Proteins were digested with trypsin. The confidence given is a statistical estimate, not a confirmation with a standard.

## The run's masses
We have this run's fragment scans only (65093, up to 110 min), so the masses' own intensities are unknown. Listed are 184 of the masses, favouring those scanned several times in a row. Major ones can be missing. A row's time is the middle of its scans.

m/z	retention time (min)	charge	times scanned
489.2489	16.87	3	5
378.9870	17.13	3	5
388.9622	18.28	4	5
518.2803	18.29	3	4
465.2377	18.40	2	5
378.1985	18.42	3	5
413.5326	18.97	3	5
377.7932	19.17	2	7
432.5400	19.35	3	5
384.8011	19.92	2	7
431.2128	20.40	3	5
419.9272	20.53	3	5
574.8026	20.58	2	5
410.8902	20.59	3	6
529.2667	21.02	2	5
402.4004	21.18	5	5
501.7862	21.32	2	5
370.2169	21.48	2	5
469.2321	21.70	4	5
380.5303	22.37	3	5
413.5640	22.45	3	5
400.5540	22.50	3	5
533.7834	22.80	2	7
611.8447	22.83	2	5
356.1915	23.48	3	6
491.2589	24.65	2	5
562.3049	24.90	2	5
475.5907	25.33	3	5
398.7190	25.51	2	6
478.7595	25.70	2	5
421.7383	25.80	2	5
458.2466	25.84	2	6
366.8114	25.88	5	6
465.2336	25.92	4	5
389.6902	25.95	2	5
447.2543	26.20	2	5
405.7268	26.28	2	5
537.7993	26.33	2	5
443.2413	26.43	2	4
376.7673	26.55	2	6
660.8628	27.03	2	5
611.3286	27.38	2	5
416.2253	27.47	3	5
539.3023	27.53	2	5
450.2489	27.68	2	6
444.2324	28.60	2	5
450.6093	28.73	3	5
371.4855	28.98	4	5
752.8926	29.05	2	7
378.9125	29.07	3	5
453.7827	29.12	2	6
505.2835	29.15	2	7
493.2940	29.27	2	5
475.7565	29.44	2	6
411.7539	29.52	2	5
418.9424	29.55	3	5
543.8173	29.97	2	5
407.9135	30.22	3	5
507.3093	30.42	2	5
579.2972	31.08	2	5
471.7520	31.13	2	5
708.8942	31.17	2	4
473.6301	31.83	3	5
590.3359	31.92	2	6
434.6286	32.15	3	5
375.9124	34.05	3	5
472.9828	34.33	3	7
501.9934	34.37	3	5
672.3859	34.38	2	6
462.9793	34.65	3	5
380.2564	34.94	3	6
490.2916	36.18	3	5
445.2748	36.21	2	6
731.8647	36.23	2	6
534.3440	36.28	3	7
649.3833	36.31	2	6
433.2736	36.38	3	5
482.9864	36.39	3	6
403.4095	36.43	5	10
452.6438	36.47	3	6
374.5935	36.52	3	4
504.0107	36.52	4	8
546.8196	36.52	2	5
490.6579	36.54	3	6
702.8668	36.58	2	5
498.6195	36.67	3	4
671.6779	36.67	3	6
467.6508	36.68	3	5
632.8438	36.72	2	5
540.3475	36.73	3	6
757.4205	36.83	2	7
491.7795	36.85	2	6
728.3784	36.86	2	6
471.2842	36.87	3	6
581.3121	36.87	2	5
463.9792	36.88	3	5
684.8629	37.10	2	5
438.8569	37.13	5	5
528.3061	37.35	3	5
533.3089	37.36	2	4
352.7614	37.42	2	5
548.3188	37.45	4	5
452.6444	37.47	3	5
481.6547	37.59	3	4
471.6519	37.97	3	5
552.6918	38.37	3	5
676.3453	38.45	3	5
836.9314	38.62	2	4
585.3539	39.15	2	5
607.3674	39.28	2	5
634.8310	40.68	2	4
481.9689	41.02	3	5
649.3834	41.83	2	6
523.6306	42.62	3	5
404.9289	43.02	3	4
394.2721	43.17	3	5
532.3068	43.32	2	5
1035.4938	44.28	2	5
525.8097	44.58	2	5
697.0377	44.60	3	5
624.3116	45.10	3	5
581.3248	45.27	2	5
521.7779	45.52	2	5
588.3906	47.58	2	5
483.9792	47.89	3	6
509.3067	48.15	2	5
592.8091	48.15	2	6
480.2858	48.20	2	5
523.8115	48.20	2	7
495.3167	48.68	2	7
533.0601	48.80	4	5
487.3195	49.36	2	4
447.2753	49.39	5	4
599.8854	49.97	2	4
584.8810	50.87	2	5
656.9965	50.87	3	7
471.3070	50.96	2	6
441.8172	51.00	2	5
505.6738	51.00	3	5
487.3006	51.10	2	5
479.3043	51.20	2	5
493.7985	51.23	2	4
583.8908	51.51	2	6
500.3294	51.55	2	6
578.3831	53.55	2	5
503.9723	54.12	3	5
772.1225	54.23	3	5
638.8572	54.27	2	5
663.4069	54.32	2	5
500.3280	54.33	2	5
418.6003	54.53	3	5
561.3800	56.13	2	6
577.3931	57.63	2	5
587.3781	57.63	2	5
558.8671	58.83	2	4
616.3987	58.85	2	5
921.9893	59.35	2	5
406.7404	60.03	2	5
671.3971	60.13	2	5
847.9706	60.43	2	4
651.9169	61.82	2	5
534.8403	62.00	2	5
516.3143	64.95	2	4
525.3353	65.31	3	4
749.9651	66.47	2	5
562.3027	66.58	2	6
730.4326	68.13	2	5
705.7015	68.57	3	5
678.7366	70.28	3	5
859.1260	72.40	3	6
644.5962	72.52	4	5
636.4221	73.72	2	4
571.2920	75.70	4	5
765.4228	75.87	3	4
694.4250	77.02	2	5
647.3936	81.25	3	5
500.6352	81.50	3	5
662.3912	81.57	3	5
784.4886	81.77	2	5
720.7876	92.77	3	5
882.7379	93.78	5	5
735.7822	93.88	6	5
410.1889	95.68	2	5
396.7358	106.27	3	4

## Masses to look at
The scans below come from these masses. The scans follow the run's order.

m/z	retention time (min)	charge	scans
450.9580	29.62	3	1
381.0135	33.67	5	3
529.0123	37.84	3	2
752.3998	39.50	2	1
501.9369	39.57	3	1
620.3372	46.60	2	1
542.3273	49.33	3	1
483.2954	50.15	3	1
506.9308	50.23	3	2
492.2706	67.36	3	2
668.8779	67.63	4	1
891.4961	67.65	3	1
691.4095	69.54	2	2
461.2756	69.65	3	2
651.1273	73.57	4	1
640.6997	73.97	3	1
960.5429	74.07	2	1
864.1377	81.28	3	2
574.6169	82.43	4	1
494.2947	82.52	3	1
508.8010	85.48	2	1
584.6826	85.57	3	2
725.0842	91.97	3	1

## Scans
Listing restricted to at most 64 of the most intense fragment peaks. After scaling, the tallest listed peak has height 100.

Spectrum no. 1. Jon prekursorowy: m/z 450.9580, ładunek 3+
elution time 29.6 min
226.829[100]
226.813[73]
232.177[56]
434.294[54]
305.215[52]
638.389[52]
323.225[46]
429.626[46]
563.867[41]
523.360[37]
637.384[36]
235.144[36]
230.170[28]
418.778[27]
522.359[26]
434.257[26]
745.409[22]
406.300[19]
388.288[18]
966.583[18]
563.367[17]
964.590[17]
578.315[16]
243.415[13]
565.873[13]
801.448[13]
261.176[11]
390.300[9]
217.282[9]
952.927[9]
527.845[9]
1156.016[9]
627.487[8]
Peaks accounted for: no assignments
Candidate peptides: unidentified

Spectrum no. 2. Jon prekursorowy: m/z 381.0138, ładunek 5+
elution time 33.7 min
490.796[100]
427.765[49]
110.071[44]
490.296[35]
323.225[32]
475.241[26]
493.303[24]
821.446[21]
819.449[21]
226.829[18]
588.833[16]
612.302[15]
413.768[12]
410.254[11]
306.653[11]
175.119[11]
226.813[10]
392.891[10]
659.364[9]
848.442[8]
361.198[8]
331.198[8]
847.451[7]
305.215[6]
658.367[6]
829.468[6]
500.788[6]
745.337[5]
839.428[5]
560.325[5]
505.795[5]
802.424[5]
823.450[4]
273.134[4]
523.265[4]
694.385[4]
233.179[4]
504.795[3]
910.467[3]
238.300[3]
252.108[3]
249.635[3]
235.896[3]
Peaks accounted for: no assignments
Candidate peptides: no reliable match

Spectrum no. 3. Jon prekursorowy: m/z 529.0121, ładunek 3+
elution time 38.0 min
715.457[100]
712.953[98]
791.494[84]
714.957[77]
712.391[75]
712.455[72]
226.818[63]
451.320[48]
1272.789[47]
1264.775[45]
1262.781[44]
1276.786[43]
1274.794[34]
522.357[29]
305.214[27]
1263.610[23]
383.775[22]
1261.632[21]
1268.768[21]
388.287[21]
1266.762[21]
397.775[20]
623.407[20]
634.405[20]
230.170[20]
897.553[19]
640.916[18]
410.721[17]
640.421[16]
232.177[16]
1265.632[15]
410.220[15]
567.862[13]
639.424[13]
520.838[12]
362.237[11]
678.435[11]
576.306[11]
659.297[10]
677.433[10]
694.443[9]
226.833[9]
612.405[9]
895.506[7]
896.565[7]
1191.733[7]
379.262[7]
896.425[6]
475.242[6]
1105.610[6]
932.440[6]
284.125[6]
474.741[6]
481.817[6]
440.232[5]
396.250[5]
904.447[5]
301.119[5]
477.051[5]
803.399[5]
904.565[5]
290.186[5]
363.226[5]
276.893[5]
Peaks accounted for:
451.320  y1
522.357  y2
623.407  y3
694.443  y4
791.494  y5
396.250  y5++
612.405  y6++
362.237  b1
397.775  b2++
481.817  b4++
567.862  b6++
305.214  intact tag
Candidate peptides:
1. (tmtpro)-GK(tmtpro)PATAK(tmtpro) | near certain, 99%

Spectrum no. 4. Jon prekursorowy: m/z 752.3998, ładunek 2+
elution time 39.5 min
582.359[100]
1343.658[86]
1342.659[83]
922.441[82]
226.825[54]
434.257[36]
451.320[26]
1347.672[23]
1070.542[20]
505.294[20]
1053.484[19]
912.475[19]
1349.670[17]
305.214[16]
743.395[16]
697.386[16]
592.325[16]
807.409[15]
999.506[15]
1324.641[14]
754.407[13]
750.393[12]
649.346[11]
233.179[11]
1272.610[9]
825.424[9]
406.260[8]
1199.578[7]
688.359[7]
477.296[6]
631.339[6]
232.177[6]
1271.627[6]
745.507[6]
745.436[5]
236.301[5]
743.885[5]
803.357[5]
Peaks accounted for:
451.320  y1
582.359  y2
697.386  y3
754.407  y4
912.475  y6
999.506  y7
1070.542  y8
434.257  b1
505.294  b2
592.325  b3
649.346  b4
750.393  b5
807.409  b6
922.441  b7
1053.484  b8
631.339  b4-H2O
406.260  a1
477.296  a2
743.395  prec-H2O++
743.885  prec-NH3++
305.214  intact tag
Candidate peptides:
1. (tmtpro)-EASGTGN(deam)MK(tmtpro) | near certain, 99%

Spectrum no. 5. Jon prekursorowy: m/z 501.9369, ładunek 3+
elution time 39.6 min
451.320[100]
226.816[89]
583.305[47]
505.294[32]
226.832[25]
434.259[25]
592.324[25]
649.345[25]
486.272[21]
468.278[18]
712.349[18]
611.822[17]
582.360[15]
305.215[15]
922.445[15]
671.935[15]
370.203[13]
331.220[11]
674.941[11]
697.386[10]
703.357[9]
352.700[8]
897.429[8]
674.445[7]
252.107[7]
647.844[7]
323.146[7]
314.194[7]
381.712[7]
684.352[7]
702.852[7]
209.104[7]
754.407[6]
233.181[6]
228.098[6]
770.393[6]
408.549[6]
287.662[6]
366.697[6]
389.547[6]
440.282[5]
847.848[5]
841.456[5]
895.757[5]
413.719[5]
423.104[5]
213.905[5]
Same neutral mass as scan 4, at another charge and at about the same time. Recurring here: that scan's b2, b3, b4, b7, y1, y2, y3 and y4.
Peaks accounted for:
451.320  y1
582.360  y2
697.386  y3
754.407  y4
434.259  b1
505.294  b2
592.324  b3
649.345  b4
922.445  b7
305.215  intact tag
Candidate peptides:
1. (tmtpro)-EASGTGN(deam)MK(tmtpro) | near certain, 99%

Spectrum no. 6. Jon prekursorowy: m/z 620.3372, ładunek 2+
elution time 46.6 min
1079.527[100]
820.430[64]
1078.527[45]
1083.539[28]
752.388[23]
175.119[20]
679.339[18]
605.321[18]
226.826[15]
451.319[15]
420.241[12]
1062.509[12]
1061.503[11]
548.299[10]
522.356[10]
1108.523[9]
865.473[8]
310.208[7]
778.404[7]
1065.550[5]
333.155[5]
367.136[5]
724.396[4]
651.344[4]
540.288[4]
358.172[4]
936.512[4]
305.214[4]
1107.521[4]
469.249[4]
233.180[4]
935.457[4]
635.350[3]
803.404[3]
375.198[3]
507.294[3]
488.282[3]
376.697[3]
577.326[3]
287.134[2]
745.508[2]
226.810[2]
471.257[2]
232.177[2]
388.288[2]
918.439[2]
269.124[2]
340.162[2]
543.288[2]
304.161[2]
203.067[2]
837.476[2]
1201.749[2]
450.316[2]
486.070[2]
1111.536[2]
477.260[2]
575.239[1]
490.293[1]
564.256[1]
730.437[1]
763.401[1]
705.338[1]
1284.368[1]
Peaks accounted for:
175.119  y1
304.161  y2
375.198  y3
488.282  y4
635.350  y5
763.401  y6
820.430  y7
420.241  b1
477.260  b2
605.321  b3
752.388  b4
865.473  b5
936.512  b6
1065.550  b7
287.134  y2-NH3
358.172  y3-NH3
471.257  y4-NH3
803.404  y7-NH3
577.326  a3
724.396  a4
837.476  a5
333.155  internal-GQF
305.214  intact tag
Candidate peptides:
1. (tmtpro)-DGQFIAER | near certain, 99%

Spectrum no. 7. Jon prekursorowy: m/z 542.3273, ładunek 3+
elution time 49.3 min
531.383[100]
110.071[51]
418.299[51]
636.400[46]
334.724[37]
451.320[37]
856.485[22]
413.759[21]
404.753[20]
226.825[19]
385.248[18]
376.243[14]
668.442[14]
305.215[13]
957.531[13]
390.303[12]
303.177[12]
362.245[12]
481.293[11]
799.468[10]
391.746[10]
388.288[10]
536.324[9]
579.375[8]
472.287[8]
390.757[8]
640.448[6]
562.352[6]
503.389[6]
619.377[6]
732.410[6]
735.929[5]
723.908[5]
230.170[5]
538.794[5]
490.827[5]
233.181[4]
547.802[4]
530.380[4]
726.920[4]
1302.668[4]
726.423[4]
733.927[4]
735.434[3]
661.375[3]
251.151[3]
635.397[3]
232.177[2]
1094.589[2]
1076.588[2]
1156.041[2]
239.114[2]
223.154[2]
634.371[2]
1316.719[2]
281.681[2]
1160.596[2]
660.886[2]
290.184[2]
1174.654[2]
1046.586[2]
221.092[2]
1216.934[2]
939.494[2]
Peaks accounted for:
451.320  y1
579.375  y2
636.400  y3
799.468  y4
856.485  y5
957.531  y6
1094.589  y7
547.802  y7++
418.299  b1
531.383  b2
668.442  b3
334.724  b3++
385.248  b4++
413.759  b5++
1174.654  b8
562.352  y2-NH3
281.681  y2-NH3++
619.377  y3-NH3
1076.588  y7-H2O
538.794  y7-H2O++
376.243  b4-H2O++
404.753  b5-H2O++
390.303  a1
503.389  a2
640.448  a3
536.324  prec-H2O+++
221.092  internal-GY
223.154  internal-IH-CO
239.114  internal-HT
251.151  internal-IH
110.071  immonium H
305.215  intact tag
Candidate peptides:
1. (tmtpro)-IIHTGYGQK(tmtpro) | near certain, 99%

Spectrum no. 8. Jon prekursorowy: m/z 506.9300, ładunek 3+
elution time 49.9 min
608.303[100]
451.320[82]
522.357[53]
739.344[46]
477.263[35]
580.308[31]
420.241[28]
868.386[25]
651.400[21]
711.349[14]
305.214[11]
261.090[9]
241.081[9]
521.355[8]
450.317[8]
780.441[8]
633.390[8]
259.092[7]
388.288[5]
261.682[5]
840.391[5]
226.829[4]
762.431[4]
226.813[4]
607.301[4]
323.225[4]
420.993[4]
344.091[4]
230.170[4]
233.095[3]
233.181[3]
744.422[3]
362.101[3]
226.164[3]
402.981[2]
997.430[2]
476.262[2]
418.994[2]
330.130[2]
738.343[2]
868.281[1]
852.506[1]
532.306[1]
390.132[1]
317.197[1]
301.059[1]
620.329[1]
Peaks accounted for: no assignments
Candidate peptides: unassigned

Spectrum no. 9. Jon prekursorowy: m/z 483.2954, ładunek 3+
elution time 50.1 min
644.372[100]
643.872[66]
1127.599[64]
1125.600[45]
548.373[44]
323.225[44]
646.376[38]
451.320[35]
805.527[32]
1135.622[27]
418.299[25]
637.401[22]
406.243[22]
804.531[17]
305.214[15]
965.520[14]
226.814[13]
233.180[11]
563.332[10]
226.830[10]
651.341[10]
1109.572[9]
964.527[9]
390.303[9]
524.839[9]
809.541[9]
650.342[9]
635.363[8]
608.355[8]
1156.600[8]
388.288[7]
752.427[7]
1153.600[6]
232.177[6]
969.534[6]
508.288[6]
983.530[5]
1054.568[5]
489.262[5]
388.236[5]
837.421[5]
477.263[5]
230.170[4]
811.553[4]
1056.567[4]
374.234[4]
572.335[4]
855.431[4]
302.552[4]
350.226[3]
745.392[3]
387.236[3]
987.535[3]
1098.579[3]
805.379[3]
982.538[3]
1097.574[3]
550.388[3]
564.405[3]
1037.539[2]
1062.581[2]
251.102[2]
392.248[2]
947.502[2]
Peaks accounted for: no assignments
Candidate peptides: unassigned

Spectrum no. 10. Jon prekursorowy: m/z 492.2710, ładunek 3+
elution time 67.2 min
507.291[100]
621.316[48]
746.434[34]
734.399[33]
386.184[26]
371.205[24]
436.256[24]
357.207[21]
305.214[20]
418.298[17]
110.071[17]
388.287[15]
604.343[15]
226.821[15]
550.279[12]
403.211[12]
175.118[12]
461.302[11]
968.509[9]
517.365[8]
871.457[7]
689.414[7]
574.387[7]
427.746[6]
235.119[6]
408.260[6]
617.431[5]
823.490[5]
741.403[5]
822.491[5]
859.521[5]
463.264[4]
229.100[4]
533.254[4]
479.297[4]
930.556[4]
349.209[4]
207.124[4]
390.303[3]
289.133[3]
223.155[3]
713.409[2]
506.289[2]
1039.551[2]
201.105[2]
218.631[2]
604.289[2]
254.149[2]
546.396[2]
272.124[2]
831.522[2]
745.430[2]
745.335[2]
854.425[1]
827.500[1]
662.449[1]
Peaks accounted for:
175.118  y1
403.211  y3
550.279  y4
621.316  y5
734.399  y6
871.457  y7
968.509  y8
1039.551  y9
436.256  b1
507.291  b2
604.343  b3
741.403  b4
371.205  b4++
427.746  b5++
463.264  b6++
289.133  y2-NH3
386.184  y3-NH3
533.254  y4-NH3
604.289  y5-NH3
854.425  y7-NH3
408.260  a1
479.297  a2
713.409  a4
201.105  internal-PM-CO
207.124  internal-PH-CO
229.100  internal-PM
235.119  internal-PH
110.071  immonium H
305.214  intact tag
Candidate peptides:
1. (tmtpro)-MAPHIAFPMR | near certain, 99%

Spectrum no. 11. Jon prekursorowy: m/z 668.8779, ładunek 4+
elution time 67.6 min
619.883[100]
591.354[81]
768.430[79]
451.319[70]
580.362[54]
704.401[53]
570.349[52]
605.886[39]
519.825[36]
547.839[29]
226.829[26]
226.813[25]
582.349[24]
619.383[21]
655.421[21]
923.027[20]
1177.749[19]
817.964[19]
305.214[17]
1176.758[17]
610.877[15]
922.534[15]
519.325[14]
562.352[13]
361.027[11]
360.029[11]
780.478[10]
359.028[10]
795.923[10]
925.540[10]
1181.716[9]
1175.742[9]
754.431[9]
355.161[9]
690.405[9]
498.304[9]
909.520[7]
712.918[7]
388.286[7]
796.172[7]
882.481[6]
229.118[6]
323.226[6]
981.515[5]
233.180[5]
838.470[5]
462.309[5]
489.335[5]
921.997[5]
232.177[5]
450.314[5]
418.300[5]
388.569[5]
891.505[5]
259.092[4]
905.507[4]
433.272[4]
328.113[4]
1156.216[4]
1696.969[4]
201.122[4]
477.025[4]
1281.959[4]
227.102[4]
Peaks accounted for:
451.319  y1
580.362  y2
780.478  y4
909.520  y5
498.304  b3++
547.839  b4++
591.354  b5++
704.401  b7++
768.430  b8++
817.964  b9++
882.481  b10++
562.352  y2-H2O
891.505  y5-H2O
582.349  b5-H2O++
981.515  b12-H2O++
201.122  internal-SL
227.102  internal-PE
229.118  internal-EV
259.092  internal-EE
355.161  internal-PEQ
305.214  intact tag
Candidate peptides:
1. (tmtpro)-K(tmtpro)EEVSPEQVEESLEK(tmtpro) | near certain, 99%

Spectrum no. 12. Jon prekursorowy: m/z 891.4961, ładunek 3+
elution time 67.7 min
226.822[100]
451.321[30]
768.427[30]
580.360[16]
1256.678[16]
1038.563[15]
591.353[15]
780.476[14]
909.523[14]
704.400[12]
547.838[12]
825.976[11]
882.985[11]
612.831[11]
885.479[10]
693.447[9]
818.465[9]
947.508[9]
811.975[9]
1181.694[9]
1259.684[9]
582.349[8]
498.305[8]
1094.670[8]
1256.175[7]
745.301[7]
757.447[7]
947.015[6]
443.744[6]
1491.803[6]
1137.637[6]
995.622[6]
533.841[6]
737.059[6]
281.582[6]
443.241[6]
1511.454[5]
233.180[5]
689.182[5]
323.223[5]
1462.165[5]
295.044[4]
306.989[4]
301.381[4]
The same neutral mass as scan 11, in a different charge state and at about the same time. Recurring here: scan 11's b4++, b5++, b7++, b8++, y1, y2, y4 and y5.
Peaks accounted for:
451.321  y1
580.360  y2
693.447  y3
780.476  y4
909.523  y5
1038.563  y6
1137.637  y7
1491.803  y10
498.305  b3++
1094.670  b4
547.838  b4++
1181.694  b5
591.353  b5++
704.400  b7++
768.427  b8++
947.015  b11++
582.349  b5-H2O++
947.508  b11++ 13C
Candidate peptides:
1. (tmtpro)-K(tmtpro)EEVSPEQVEESLEK(tmtpro) | near certain, 99%

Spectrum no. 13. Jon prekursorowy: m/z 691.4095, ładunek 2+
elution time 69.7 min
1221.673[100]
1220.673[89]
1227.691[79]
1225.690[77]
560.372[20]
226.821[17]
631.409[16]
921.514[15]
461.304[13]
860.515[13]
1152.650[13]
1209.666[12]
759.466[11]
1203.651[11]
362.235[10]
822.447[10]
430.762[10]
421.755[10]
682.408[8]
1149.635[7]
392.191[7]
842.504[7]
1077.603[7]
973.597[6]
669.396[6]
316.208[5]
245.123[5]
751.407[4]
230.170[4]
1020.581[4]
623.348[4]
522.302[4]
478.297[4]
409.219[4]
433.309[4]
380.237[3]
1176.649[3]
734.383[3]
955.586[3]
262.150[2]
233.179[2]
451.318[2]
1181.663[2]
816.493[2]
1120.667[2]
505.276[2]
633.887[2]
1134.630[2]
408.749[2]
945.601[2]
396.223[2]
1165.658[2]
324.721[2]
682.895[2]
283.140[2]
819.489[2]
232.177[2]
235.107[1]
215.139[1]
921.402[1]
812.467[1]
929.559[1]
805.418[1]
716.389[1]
Peaks accounted for:
262.150  y2
409.219  y3
522.302  y4
623.348  y5
751.407  y6
822.447  y7
921.514  y8
1020.581  y9
362.235  b1
461.304  b2
560.372  b3
631.409  b4
759.466  b5
860.515  b6
973.597  b7
1120.667  b8
245.123  y2-NH3
392.191  y3-NH3
505.276  y4-NH3
734.383  y6-NH3
805.418  y7-NH3
842.504  b6-H2O
955.586  b7-H2O
433.309  a2
945.601  a7
682.408  prec-H2O++
682.895  prec-NH3++
Candidate peptides:
1. (tmtpro)-GVVAQTLFSR | near certain, 99%

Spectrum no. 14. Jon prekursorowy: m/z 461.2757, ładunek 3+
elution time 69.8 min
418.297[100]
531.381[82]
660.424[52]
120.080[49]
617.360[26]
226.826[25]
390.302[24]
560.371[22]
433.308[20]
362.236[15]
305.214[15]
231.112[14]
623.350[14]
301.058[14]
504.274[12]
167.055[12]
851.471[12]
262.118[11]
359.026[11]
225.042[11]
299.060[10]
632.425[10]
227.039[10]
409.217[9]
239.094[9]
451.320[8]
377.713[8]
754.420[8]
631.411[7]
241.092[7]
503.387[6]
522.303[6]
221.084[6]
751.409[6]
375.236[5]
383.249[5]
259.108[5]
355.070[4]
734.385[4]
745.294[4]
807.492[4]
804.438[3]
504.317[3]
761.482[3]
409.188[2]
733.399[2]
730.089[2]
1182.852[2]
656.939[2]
Same neutral mass as scan 13, in a different charge state and at about the same time. The peaks in common include that scan's b1, b3, b4, y3, y4, y5 and y6.
Peaks accounted for:
409.217  y3
522.303  y4
623.350  y5
751.409  y6
362.236  b1
560.371  b3
631.411  b4
733.399  y6-H2O
734.385  y6-NH3
804.438  y7-H2O
433.308  a2
120.080  immonium F
305.214  intact tag
Candidate peptides:
1. (tmtpro)-GVVAQTLFSR | near certain, 99%
Likely interfering peptide: (tmtpro)-LLPHLEISR (3+, m/z 461.29): y3 375.236, y4 504.274, b2 531.381, y5 617.360, y6 754.420, y7 851.471

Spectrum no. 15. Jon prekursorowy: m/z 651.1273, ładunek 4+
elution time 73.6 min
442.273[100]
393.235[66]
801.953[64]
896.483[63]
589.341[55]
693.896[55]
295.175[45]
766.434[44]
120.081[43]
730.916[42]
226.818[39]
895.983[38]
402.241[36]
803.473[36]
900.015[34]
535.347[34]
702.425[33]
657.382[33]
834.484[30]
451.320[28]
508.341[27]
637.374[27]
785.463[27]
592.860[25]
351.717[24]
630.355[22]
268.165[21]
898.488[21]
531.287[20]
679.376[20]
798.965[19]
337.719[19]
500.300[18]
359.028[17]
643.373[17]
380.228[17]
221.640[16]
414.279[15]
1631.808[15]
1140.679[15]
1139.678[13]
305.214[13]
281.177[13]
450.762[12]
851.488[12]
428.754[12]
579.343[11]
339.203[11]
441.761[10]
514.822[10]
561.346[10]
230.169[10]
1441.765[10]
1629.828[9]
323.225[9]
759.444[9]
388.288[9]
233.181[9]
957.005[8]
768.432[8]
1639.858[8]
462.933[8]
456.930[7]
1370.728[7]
Peaks accounted for:
451.320  y1
508.341  y2
535.347  y4++
592.860  y5++
657.382  y6++
730.916  y7++
766.434  y8++
801.953  y9++
851.488  y10++
900.015  y11++
442.273  b1
221.640  b1++
589.341  b2
295.175  b2++
702.425  b3
351.717  b3++
803.473  b4
402.241  b4++
450.762  b5++
500.300  b6++
785.463  b4-H2O
393.235  b4-H2O++
441.761  b5-H2O++
414.279  a1
561.346  a2
268.165  internal-PVA
339.203  internal-PVAA
120.081  immonium F
305.214  intact tag
Candidate peptides:
1. (tmtpro)-HFLTPVAAFEDK(tmtpro)EGK(tmtpro) | near certain, 99%

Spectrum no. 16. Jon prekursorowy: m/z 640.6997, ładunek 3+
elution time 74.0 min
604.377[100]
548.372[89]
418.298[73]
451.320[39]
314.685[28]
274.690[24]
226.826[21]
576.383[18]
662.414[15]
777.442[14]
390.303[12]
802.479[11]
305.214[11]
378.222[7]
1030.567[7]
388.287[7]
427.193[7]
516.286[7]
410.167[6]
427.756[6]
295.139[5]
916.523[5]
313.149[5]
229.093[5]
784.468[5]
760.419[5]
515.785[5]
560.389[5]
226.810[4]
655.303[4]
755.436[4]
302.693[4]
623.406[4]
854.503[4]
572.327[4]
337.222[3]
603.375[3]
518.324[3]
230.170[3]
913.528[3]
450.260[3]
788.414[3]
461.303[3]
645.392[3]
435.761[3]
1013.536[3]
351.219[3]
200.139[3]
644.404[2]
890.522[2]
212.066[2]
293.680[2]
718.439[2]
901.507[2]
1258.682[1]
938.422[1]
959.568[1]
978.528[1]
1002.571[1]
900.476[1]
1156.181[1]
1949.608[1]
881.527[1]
Peaks accounted for:
451.320  y1
548.372  y2
274.690  y2++
662.414  y3
777.442  y4
890.522  y5
418.298  b1
604.377  b2
802.479  b4
916.523  b5
1030.567  b6
1258.682  b8
644.404  y3-H2O
645.392  y3-NH3
760.419  y4-NH3
784.468  b4-H2O
1013.536  b6-NH3
390.303  a1
576.383  a2
1002.571  a6
229.093  internal-NN
295.139  internal-PTN-H2O
313.149  internal-PTN
427.193  internal-PTNN
655.303  internal-PTNNLD
305.214  intact tag
Candidate peptides:
1. (tmtpro)-LWPTNNLDNPK(tmtpro) | near certain, 99%

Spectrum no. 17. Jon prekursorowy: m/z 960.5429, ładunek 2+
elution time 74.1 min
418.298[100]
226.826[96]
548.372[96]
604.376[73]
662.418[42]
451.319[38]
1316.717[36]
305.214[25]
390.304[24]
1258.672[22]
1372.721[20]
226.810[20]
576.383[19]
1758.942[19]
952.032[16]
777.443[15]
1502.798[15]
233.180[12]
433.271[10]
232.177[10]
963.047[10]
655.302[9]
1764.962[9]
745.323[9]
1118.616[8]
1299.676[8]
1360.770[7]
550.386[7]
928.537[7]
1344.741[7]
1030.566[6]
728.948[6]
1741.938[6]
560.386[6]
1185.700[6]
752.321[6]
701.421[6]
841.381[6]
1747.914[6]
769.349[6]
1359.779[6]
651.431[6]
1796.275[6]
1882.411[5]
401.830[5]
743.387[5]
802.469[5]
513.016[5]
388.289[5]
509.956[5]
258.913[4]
The same neutral mass as scan 16, at another charge and at about the same time. Shared peaks include scan 16's b2, b4, b6, b8, y1, y2, y3 and y4.
Peaks accounted for:
451.319  y1
548.372  y2
662.418  y3
777.443  y4
1118.616  y7
1316.717  y9
1502.798  y10
418.298  b1
604.376  b2
701.421  b3
802.469  b4
1030.566  b6
1258.672  b8
1372.721  b9
1299.676  y9-NH3
743.387  y10-NH3++
390.304  a1
576.383  a2
952.032  prec-NH3++
655.302  internal-PTNNLD
305.214  intact tag
Candidate peptides:
1. (tmtpro)-LWPTNNLDNPK(tmtpro) | near certain, 99%

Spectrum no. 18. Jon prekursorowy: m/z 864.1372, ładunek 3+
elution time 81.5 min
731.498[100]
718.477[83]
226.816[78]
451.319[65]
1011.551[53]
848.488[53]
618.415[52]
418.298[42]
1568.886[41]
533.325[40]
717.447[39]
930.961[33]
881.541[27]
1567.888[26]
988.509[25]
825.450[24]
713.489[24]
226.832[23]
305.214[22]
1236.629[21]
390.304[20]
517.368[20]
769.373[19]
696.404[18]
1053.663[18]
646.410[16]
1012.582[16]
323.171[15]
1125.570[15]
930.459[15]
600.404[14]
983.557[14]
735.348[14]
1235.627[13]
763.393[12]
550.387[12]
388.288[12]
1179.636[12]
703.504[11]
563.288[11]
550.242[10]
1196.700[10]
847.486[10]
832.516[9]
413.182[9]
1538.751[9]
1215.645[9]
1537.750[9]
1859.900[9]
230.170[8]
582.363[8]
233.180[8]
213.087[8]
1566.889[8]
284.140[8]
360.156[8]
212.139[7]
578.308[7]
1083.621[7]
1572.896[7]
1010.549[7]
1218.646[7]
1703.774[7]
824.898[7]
Peaks accounted for:
451.319  y1
582.363  y2
696.404  y3
825.450  y4
988.509  y5
1125.570  y6
563.288  y6++
1537.750  y9
769.373  y9++
1859.900  y12
930.459  y12++
418.298  b1
517.368  b2
618.415  b3
731.498  b4
1053.663  b7
824.898  y10-NH3++
600.404  b3-H2O
713.489  b4-H2O
390.304  a1
703.504  a4
323.171  internal-PPQ
413.182  internal-PWE
550.242  internal-PWEH
735.348  internal-PPQPWE
305.214  intact tag
1538.751  y9 13C
Candidate peptides:
1. (tmtpro)-LVTLPPQPWEHYENMK(tmtpro) | near certain, 99%
Likely interfering peptide: (tmtpro)-IDLAMYPAVK(tmtpro) (2+, m/z 865.01): b2 533.325, y2 550.387, b3 646.410, b4 717.447, y4 718.477, b5 848.488, y5 881.541, b6 1011.551, y6 1012.582, y7 1083.621, b8 1179.636, y8 1196.700

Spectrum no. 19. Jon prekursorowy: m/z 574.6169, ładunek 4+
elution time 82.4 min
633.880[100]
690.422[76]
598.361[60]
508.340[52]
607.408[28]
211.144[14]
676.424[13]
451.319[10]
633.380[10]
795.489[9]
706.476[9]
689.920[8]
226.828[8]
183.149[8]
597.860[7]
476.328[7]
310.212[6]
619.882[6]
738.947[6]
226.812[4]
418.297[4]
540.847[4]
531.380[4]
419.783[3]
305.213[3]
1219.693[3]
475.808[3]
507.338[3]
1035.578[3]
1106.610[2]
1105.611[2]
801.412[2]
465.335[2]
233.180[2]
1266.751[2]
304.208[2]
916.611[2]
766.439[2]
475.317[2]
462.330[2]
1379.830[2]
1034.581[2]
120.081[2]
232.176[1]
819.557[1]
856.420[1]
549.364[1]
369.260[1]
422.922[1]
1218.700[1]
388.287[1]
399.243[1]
Peaks accounted for:
451.319  y1
508.340  y2
607.408  y3
304.208  y3++
706.476  y4
819.557  y5
916.611  y6
369.260  b1++
419.783  b2++
476.328  b3++
540.847  b4++
598.361  b5++
1266.751  b6
633.880  b6++
1379.830  b7
690.422  b7++
738.947  b8++
795.489  b9++
183.149  internal-IP-CO
211.144  internal-IP
310.212  internal-PLV
305.213  intact tag
Candidate peptides:
1. (tmtpro)-K(tmtpro)TLEDAIPLVVGK(tmtpro) | near certain, 99%

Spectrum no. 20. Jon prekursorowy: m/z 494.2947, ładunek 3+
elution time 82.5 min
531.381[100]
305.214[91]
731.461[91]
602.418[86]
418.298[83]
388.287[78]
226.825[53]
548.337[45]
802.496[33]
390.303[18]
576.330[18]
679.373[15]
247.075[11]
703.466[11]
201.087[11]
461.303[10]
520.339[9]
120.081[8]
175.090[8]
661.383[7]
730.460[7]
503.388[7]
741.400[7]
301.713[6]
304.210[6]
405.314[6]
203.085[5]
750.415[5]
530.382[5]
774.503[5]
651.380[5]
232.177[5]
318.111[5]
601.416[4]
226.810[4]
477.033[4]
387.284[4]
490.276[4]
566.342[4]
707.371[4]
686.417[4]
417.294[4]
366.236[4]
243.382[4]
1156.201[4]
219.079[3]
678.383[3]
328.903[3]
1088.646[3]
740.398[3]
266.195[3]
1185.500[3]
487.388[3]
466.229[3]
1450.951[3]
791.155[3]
Peaks accounted for:
548.337  y2
679.373  y3
750.415  y4
418.298  b1
531.381  b2
602.418  b3
731.461  b4
802.496  b5
390.303  a1
503.388  a2
703.466  a4
774.503  a5
175.090  internal-AM-CO
201.087  internal-AE
203.085  internal-AM
305.214  intact tag
Candidate peptides:
1. (tmtpro)-LIAEAMD(-h2o)K(tmtpro) | very likely, 90%

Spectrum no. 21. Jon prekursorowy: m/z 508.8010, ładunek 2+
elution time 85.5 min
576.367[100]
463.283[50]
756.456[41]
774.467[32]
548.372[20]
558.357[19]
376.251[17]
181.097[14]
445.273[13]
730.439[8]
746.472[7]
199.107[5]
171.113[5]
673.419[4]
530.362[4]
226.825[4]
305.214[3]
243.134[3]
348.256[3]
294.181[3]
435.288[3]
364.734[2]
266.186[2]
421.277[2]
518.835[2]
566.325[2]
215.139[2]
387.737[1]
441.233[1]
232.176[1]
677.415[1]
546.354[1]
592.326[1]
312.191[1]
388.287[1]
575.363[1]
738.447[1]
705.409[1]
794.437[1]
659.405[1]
Peaks accounted for:
215.139  y2
441.233  y4
576.367  b3
673.419  b4
558.357  b3-H2O
548.372  a3
305.214  intact tag
Candidate peptides:
1. (tmtpro)-SLAPEVP | likely, 65%
2. other | long shot, 35%

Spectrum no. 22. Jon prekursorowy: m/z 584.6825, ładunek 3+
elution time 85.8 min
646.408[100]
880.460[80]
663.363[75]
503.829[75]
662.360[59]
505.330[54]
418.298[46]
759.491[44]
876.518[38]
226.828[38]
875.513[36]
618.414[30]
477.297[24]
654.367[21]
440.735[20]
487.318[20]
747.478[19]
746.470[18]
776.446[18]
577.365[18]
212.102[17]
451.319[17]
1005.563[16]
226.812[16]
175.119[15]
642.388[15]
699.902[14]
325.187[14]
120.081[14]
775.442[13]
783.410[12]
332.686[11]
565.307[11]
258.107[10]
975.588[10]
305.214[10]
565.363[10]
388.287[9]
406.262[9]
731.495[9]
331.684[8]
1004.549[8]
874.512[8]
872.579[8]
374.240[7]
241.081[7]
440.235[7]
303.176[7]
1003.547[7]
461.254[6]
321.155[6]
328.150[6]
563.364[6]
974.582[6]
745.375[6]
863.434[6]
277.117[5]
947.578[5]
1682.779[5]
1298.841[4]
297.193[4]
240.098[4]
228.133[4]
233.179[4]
Peaks accounted for:
175.119  y1
303.176  y2
440.235  y3
654.367  y5
783.410  y6
880.460  y7
440.735  y7++
418.298  b1
646.408  b3
759.491  b4
872.579  b5
863.434  y7-NH3
618.414  a3
731.495  a4
876.518  prec++
328.150  internal-PET
305.214  intact tag
Candidate peptides:
1. (tmtpro)-ILDIIPETLHQR | near certain, 99%
Likely interfering peptide: (tmtpro)-ISIQEVIPNIYR (3+, m/z 583.68): b2 505.330, y4 565.307, y5 662.360, b4 746.470, y6 775.442, y7 874.512, b5 875.513, b6 974.582

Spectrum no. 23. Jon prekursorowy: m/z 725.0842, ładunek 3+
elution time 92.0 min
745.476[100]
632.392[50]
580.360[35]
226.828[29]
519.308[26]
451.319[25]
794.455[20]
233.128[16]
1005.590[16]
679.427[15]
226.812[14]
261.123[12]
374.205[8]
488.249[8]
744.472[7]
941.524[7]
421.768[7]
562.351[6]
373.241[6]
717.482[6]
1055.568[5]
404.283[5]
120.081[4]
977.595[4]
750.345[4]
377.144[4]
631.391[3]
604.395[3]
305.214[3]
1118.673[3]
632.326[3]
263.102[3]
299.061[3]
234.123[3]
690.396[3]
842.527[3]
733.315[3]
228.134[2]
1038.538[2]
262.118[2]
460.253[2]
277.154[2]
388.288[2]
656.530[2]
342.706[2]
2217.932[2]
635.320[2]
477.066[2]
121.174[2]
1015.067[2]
Peaks accounted for:
451.319  y1
580.360  y2
679.427  y3
794.455  y4
941.524  y5
1055.568  y6
404.283  b1
519.308  b2
632.392  b3
745.476  b4
842.527  b5
1005.590  b6
1118.673  b7
562.351  y2-H2O
1038.538  y6-NH3
604.395  a3
717.482  a4
977.595  a6
228.134  internal-LN
233.128  internal-PY-CO
234.123  internal-NF-CO
261.123  internal-PY
262.118  internal-NF
263.102  internal-FD
277.154  internal-YL
374.205  internal-LPY
377.144  internal-NFD
488.249  internal-PYLN
635.320  internal-PYLNF
750.345  internal-PYLNFD
120.081  immonium F
305.214  intact tag
Candidate peptides:
1. (tmtpro)-VDLLPYLNFDVEK(tmtpro) | near certain, 99%

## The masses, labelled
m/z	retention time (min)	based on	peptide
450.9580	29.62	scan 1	unassigned
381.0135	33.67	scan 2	unassigned
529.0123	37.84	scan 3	(tmtpro)-GK(tmtpro)PATAK(tmtpro)
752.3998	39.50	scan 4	(tmtpro)-EASGTGN(deam)MK(tmtpro)
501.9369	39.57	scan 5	(tmtpro)-EASGTGN(deam)MK(tmtpro)
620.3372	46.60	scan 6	(tmtpro)-DGQFIAER
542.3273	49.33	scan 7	(tmtpro)-IIHTGYGQK(tmtpro)
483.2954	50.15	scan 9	unassigned
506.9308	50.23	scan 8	unassigned
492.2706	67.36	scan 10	(tmtpro)-MAPHIAFPMR
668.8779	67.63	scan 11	(tmtpro)-K(tmtpro)EEVSPEQVEESLEK(tmtpro)
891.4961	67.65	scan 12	(tmtpro)-K(tmtpro)EEVSPEQVEESLEK(tmtpro)
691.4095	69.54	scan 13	(tmtpro)-GVVAQTLFSR
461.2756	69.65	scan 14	(tmtpro)-GVVAQTLFSR
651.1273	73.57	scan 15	(tmtpro)-HFLTPVAAFEDK(tmtpro)EGK(tmtpro)
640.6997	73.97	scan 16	(tmtpro)-LWPTNNLDNPK(tmtpro)
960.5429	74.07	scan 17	(tmtpro)-LWPTNNLDNPK(tmtpro)
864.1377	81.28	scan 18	(tmtpro)-LVTLPPQPWEHYENMK(tmtpro)
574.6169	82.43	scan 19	(tmtpro)-K(tmtpro)TLEDAIPLVVGK(tmtpro)
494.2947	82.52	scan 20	(tmtpro)-LIAEAMD(-h2o)K(tmtpro)
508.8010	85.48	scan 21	(tmtpro)-SLAPEVP (uncertain)
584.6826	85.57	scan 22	(tmtpro)-ILDIIPETLHQR
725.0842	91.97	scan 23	(tmtpro)-VDLLPYLNFDVEK(tmtpro)